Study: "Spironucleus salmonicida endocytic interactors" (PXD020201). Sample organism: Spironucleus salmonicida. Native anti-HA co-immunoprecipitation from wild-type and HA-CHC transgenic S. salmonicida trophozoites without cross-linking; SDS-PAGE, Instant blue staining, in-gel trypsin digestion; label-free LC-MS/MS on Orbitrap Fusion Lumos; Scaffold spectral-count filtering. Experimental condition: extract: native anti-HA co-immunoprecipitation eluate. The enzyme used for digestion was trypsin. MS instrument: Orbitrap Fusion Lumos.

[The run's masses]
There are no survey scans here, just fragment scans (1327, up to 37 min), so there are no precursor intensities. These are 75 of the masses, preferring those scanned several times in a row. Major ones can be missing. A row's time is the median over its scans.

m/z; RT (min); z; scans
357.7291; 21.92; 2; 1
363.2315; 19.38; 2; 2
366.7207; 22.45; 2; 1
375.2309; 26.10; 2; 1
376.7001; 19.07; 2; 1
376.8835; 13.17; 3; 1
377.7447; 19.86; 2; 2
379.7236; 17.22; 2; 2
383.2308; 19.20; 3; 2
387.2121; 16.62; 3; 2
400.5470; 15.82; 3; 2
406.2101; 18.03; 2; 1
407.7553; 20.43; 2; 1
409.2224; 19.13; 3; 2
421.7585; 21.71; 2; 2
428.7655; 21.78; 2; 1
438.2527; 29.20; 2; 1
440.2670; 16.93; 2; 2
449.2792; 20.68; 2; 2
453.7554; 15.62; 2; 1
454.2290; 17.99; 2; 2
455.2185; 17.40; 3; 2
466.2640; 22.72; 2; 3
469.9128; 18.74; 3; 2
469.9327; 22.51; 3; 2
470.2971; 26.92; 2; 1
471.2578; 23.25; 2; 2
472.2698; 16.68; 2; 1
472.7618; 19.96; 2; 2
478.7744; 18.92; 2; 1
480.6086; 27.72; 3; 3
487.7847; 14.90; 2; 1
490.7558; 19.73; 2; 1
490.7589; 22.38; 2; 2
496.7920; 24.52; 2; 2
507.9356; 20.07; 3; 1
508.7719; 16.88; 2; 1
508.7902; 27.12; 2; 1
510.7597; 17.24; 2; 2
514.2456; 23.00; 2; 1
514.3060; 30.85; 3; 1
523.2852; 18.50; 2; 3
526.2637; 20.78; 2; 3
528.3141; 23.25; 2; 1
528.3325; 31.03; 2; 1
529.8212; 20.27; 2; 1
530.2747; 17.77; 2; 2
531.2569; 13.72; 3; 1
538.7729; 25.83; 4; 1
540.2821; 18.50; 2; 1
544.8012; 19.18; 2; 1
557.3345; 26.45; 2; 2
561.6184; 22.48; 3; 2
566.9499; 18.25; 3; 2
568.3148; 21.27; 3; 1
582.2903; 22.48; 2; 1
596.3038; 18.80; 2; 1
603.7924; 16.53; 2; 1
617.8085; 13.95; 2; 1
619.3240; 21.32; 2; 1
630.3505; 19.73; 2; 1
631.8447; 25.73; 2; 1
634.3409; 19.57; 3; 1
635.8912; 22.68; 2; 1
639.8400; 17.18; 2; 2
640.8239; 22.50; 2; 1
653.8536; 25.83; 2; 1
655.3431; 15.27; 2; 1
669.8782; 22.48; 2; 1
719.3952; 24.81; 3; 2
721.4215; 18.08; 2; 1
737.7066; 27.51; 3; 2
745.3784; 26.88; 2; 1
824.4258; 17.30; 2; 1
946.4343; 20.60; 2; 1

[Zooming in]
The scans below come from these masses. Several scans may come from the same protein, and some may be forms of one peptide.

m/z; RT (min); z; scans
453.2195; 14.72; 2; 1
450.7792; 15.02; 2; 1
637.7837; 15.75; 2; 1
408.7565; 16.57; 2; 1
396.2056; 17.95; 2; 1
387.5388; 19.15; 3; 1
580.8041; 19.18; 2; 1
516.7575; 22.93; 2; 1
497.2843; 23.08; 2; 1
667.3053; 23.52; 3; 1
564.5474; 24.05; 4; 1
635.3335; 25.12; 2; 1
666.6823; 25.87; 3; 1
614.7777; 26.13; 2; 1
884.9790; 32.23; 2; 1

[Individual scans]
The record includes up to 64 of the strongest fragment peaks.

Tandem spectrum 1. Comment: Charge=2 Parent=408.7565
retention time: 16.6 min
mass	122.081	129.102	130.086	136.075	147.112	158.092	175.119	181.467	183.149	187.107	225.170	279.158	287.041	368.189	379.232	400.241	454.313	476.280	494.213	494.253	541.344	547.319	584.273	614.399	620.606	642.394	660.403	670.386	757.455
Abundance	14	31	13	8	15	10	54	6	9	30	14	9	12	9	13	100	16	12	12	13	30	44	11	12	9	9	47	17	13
Top candidate: RLALSTR
Confidence: 99%
Other contenders: none
Fragment assignments: {"y1-NH3": 158.092, "y1": 175.119, "parent-NH3++": 400.241, "b4": 454.313, "y4": 476.280, "b5": 541.344, "y5": 547.319, "a6": 614.399, "b6": 642.394, "y6": 660.403}

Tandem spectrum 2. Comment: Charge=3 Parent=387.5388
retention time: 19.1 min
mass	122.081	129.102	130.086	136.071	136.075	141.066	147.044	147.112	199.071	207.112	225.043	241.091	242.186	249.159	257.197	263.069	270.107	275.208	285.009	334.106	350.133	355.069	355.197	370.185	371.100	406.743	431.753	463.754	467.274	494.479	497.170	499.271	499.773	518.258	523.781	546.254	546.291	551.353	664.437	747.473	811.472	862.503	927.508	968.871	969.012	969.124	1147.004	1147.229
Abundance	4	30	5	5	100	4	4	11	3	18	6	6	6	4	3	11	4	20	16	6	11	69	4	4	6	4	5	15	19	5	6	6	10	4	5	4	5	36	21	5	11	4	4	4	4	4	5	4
Top candidate: YADM(ox)IYLKK
Confidence: 99%
Other contenders: none
Fragment assignments: {"y1-H2O": 129.102, "y1-NH3": 130.086, "imm(Y)": 136.075, "y1": 147.112, "a2": 207.112, "internal LK": 242.186, "y2-H2O": 257.197, "internal DM(ox)": 263.069, "y2": 275.208, "internal ADM(ox)": 334.106, "b3": 350.133, "y7-CH4SO++": 431.753, "y7++": 463.754, "y8-CH4SO++": 467.274, "b4": 497.170, "y8++": 499.271, "b5-CH4SO": 546.254, "y4": 551.353, "y5": 664.437, "y6-CH4SO": 747.473, "y6": 811.472, "y7-CH4SO": 862.503}

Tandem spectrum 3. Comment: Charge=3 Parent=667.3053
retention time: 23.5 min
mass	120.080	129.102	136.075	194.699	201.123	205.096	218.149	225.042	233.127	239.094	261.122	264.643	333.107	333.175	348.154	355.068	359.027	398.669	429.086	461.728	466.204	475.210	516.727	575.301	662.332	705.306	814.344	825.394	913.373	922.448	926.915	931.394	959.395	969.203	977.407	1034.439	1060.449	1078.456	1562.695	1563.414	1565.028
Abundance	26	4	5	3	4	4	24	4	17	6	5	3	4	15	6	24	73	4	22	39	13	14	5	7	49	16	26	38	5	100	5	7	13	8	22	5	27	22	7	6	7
Top candidate: FGTAGHAGDYTPYSLEDAK
Confidence: 99%
Other contenders: none
Fragment assignments: {"imm(F)": 120.080, "y1-H2O": 129.102, "imm(Y)": 136.075, "y2-NH3": 201.123, "b2": 205.096, "y2": 218.149, "internal PY-CO": 233.127, "internal PY": 261.122, "y3": 333.175, "internal PYS": 348.154, "b9-H2O++": 398.669, "y8++": 461.728, "y5": 575.301, "y6": 662.332, "internal PYSLED": 705.306, "b9": 814.344, "y7": 825.394, "y8": 922.448, "y18++": 926.915, "b10-H2O": 959.395, "b10": 977.407, "b11-H2O": 1060.449, "b11": 1078.456}

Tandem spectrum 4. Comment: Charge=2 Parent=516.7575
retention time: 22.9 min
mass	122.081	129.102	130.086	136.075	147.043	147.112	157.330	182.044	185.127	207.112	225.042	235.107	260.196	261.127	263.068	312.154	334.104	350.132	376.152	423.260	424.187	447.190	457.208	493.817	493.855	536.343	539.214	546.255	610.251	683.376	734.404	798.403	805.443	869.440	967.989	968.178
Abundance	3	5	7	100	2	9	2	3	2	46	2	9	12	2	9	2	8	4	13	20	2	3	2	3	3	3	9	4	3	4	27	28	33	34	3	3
Compared with scan 2, this peptide measures about 128.09 Da lighter. Shared peaks include that scan's b3 and y1. Shifted by that mass: that scan's y4 to 423.260 (y3 here), y5 to 536.343 (y4 here), y6 to 683.376 (y5 here).
Top candidate: YADM(ox)IYLK
Confidence: 99%
Other contenders: none
Fragment assignments: {"y1-H2O": 129.102, "y1-NH3": 130.086, "imm(Y)": 136.075, "y1": 147.112, "a2": 207.112, "b2": 235.107, "y2": 260.196, "internal M(ox)I": 261.127, "internal DM(ox)": 263.068, "internal ADM(ox)": 334.104, "b3": 350.132, "internal DM(ox)I": 376.152, "y3": 423.260, "internal M(ox)IY": 424.187, "internal ADM(ox)I": 447.190, "y4": 536.343, "internal DM(ox)IY": 539.214, "b5-CH4SO": 546.255, "b5": 610.251, "y5": 683.376, "y6-CH4SO": 734.404, "y6": 798.403, "y7-CH4SO": 805.443, "y7": 869.440}

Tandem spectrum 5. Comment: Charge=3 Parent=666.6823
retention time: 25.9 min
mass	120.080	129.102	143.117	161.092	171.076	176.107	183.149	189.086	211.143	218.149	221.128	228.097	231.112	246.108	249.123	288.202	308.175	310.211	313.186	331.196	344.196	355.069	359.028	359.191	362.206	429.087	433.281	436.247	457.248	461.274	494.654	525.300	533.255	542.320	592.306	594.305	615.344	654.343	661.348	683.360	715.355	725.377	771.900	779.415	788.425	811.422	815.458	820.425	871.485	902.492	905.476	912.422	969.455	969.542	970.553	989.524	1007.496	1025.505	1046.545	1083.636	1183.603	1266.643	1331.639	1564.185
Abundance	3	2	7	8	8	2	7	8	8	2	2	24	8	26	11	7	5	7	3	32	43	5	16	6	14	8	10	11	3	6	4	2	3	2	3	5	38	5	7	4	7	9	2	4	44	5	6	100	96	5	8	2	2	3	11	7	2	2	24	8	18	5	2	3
Top candidate: TSGIPLVM(ox)HGSSSIPTELR
Confidence: 99%
Other contenders: none
Fragment assignments: {"a2": 161.092, "b2-H2O": 171.076, "internal IP-CO": 183.149, "b2": 189.086, "internal IP": 211.143, "b3-H2O": 228.097, "b3": 246.108, "y2": 288.202, "y5++": 308.175, "internal PLV": 310.211, "a4": 331.196, "b4": 359.191, "internal PLVM(ox)": 457.248, "y11++": 592.306, "internal PLVM(ox)H": 594.305, "y5": 615.344, "y13-CH4SO++": 683.360, "y13++": 715.355, "y14++": 771.900, "y15-CH4SO++": 788.425, "y15-H2O++": 811.422, "y7": 815.458, "y15++": 820.425, "y8": 902.492, "y17++": 905.476, "y9": 989.524, "y10": 1046.545, "y11": 1183.603, "y12-CH4SO": 1266.643}

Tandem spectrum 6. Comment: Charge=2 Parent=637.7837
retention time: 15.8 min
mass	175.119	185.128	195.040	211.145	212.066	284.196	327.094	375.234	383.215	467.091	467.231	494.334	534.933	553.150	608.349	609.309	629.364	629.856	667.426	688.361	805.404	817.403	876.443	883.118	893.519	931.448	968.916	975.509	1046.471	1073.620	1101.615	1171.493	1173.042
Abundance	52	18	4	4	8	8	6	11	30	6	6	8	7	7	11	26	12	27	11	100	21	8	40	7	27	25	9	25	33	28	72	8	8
Top candidate: NNDNEPTDSIR
Confidence: 99%
Other contenders: none
Fragment assignments: {"y1": 175.119, "b2-NH3": 212.066, "b3-NH3": 327.094, "y3": 375.234, "y6": 688.361, "y7": 817.403, "y8": 931.448, "y9": 1046.471}
Apparently also in the isolation window: IAVVAGRPEAHR, 2+, precursor 638.37. Ions: b2 185.128, b3 284.196, y3 383.215, y5 609.309, b7 667.426, b9 893.519, b11 1101.615

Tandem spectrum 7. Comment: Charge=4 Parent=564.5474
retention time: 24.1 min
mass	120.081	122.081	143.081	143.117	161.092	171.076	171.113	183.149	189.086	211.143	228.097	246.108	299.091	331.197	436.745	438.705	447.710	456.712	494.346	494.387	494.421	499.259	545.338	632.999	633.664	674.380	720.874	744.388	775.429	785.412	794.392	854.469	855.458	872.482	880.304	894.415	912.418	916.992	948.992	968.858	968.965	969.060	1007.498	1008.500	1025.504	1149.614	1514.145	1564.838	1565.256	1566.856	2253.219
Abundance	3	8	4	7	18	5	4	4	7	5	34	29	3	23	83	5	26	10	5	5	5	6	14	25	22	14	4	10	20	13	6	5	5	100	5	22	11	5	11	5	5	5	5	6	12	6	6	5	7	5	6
Compared with scan 5, this peptide measures about 257.14 Da heavier. The peaks in common include scan 5's b2 and b3. Moved by the same mass, divided by the ion's charge: that scan's y2 to 545.338 (y4 here), y5 to 872.482 (y7 here), y5++ to 436.745 (y7++ here), y11++ to 720.874 (y13++ here), y15++ to 948.992 (y17++ here).
Top candidate: TSGIPLVM(ox)HGSSSIPTELREK
Confidence: 90%
Other contenders: none
Fragment assignments: {"internal GI-CO": 143.117, "a2": 161.092, "b2-H2O": 171.076, "internal GI": 171.113, "internal IP-CO": 183.149, "b2": 189.086, "internal IP": 211.143, "b3-H2O": 228.097, "b3": 246.108, "y7++": 436.745, "y4": 545.338, "y17+++": 632.999, "y5": 674.380, "y13++": 720.874, "y6": 775.429, "y14++": 794.392, "y7-H2O": 854.469, "y7-NH3": 855.458, "y7": 872.482, "y17-CH4SO++": 916.992, "y17++": 948.992}

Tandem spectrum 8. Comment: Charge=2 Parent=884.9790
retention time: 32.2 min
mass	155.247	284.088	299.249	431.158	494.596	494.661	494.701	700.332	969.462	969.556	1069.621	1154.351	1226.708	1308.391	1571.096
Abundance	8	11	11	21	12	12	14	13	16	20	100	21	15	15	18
Top candidate: M(ox)PDAIGVPIESIQAAIK
Confidence: 60%
Other contenders: none
Fragment assignments: {"b4": 431.158, "b7": 700.332, "y10": 1069.621}

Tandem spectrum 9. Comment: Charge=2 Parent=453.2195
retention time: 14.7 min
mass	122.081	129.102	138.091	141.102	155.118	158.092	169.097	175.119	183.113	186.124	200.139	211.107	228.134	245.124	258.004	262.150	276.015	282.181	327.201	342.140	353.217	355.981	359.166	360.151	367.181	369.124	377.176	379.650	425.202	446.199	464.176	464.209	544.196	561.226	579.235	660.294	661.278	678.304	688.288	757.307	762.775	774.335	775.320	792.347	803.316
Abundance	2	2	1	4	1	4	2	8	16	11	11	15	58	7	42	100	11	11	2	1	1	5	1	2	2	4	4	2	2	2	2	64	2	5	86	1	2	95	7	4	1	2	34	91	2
Top candidate: INVDSDSR
Confidence: 99%
Other contenders: none
Fragment assignments: {"y1-NH3": 158.092, "y1": 175.119, "a2": 200.139, "b2-NH3": 211.107, "b2": 228.134, "y2-NH3": 245.124, "y2": 262.150, "b3": 327.201, "y3-H2O": 359.166, "y3-NH3": 360.151, "y3": 377.176, "b4-NH3": 425.202, "y4-H2O": 446.199, "y4": 464.209, "y5-H2O": 561.226, "y5": 579.235, "y6-H2O": 660.294, "y6-NH3": 661.278, "y6": 678.304, "y7-H2O": 774.335, "y7-NH3": 775.320, "y7": 792.347}

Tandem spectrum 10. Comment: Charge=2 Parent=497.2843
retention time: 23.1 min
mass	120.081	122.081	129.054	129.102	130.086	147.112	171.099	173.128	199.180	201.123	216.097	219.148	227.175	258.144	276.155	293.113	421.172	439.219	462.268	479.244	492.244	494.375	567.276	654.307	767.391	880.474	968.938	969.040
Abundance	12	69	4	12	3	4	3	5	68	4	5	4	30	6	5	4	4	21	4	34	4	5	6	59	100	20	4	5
Top candidate: LLISQYEK
Confidence: 99%
Other contenders: none
Fragment assignments: {"y1-H2O": 129.102, "y1-NH3": 130.086, "y1": 147.112, "internal IS-CO": 173.128, "a2": 199.180, "internal IS": 201.123, "internal SQ": 216.097, "b2": 227.175, "y2-H2O": 258.144, "y2": 276.155, "internal YE": 293.113, "internal QYE": 421.172, "y3": 439.219, "internal ISQY": 492.244, "y4": 567.276, "y5": 654.307, "y6": 767.391, "y7": 880.474}

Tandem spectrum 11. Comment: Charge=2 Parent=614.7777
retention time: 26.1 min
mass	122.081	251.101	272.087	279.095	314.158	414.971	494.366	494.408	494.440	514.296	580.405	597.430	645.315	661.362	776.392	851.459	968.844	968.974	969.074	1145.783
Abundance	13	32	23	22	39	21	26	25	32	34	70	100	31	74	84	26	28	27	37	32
Top candidate: SSDYDFELPR
Confidence: 90%
Other contenders: none
Fragment assignments: {"b3-H2O": 272.087, "y4": 514.296, "y5": 661.362, "y6": 776.392}

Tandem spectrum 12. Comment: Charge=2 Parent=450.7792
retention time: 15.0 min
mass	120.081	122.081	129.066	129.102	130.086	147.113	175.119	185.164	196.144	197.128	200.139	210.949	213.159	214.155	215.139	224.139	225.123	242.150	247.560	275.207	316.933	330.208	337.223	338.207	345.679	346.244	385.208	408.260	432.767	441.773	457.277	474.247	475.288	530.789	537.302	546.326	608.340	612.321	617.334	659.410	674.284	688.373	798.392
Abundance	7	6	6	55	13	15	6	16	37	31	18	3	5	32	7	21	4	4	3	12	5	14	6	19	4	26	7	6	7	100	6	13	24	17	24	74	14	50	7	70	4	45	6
Top candidate: QILAEAKK
Confidence: 99%
Other contenders: none
Fragment assignments: {"y1-H2O": 129.102, "y1-NH3": 130.086, "y1": 147.113, "internal AK": 200.139, "a2": 214.155, "b2-H2O": 224.139, "b2-NH3": 225.123, "b2": 242.150, "y2": 275.207, "y6++": 330.208, "b3-H2O": 337.223, "b3-NH3": 338.207, "y3": 346.244, "internal LAEA": 385.208, "b4-H2O": 408.260, "parent-H2O++": 441.773, "y4-H2O": 457.277, "y4": 475.288, "b5-H2O": 537.302, "y5": 546.326, "b6-H2O": 608.340, "y6": 659.410}

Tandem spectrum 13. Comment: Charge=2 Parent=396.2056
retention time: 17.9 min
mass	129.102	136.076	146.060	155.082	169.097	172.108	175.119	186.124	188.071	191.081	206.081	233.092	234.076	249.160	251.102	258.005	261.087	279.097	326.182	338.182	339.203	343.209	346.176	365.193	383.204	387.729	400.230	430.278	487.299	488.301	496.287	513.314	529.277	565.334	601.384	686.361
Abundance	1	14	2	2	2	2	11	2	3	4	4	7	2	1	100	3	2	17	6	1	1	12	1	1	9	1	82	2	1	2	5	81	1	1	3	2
Top candidate: DYLGPAR
Confidence: 95%
Other contenders: none
Fragment assignments: {"imm(Y)": 136.076, "internal GP": 155.082, "internal PA": 169.097, "y1": 175.119, "a2": 251.102, "b2-H2O": 261.087, "b2": 279.097, "y3-NH3": 326.182, "internal LGPA": 339.203, "y3": 343.209, "y4-NH3": 383.204, "y4": 400.230, "y5-NH3": 496.287, "y5": 513.314}

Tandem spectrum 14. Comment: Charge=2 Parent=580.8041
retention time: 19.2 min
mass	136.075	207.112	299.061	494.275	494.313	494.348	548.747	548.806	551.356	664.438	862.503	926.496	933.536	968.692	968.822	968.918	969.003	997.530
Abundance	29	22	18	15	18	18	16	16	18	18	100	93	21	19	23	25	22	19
Compared with scan 4, the neutral mass is about 128.09 Da heavier. Shifted by that mass: scan 4's y3 to 551.356 (y4 here), y4 to 664.438 (y5 here), y6 to 926.496 (y7 here), y7 to 997.530 (y8 here).
Top candidate: YADM(ox)IYLKK
Confidence: 99%
Other contenders: none
Fragment assignments: {"imm(Y)": 136.075, "a2": 207.112, "parent-CH4SO++": 548.806, "y4": 551.356, "y5": 664.438, "y7-CH4SO": 862.503, "y7": 926.496, "y8-CH4SO": 933.536, "y8": 997.530}

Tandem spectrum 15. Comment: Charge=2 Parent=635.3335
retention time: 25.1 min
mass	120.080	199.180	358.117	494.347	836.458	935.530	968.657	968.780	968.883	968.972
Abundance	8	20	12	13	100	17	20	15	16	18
Top candidate: GGGYVSQLYAVR
Confidence: 60%
Other contenders: none
Fragment assignments: {"y7": 836.458, "y8": 935.530}

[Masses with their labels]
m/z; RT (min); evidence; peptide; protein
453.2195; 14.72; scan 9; INVDSDSR; fructose-bisphosphate aldolase (V6M755)
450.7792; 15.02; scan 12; QILAEAKK; fructose-bisphosphate aldolase (V6M755)
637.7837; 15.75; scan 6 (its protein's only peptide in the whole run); NNDNEPTDSIR; ATPase associated with various cellular activities family protein (V6LL54) (rests on one peptide)
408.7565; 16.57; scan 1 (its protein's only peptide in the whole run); RLALSTR; Ribosomal L29 protein (V6M2U6) (rests on one peptide)
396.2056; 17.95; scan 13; DYLGPAR; fructose-bisphosphate aldolase (V6M755)
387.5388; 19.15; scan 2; YADM(ox)IYLKK; fructose-bisphosphate aldolase (V6M755)
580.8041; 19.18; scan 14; YADM(ox)IYLKK; fructose-bisphosphate aldolase (V6M755)
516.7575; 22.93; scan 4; YADM(ox)IYLK; fructose-bisphosphate aldolase (V6M755)
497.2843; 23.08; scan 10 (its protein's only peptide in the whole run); LLISQYEK; Uncharacterized protein (V6LWX4) (rests on one peptide)
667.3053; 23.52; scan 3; FGTAGHAGDYTPYSLEDAK; fructose-bisphosphate aldolase (V6M755)
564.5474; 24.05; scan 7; TSGIPLVM(ox)HGSSSIPTELREK; fructose-bisphosphate aldolase (V6M755)
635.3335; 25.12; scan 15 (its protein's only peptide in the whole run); GGGYVSQLYAVR (uncertain); Ribosomal protein S16 (V6LGZ4), if the peptide is right (rests on one peptide)
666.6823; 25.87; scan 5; TSGIPLVM(ox)HGSSSIPTELR; fructose-bisphosphate aldolase (V6M755)
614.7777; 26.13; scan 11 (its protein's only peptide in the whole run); SSDYDFELPR; 2-(3-amino-3-carboxypropyl)histidine synthase subunit 1 (V6M2J8) (rests on one peptide)
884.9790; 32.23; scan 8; M(ox)PDAIGVPIESIQAAIK (uncertain); fructose-bisphosphate aldolase (V6M755), if the peptide is right

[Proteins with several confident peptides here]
- Scans 2, 3, 4, 5, 7, 9, 12, 13 and 14: 8 peptides of fructose-bisphosphate aldolase (SS50377_10475, V6M755). These scans cover residues 8-15, 56-64, 203-223, 253-260, 282-288 and 302-320 of its 326 residues. Scan 8 may belong here too.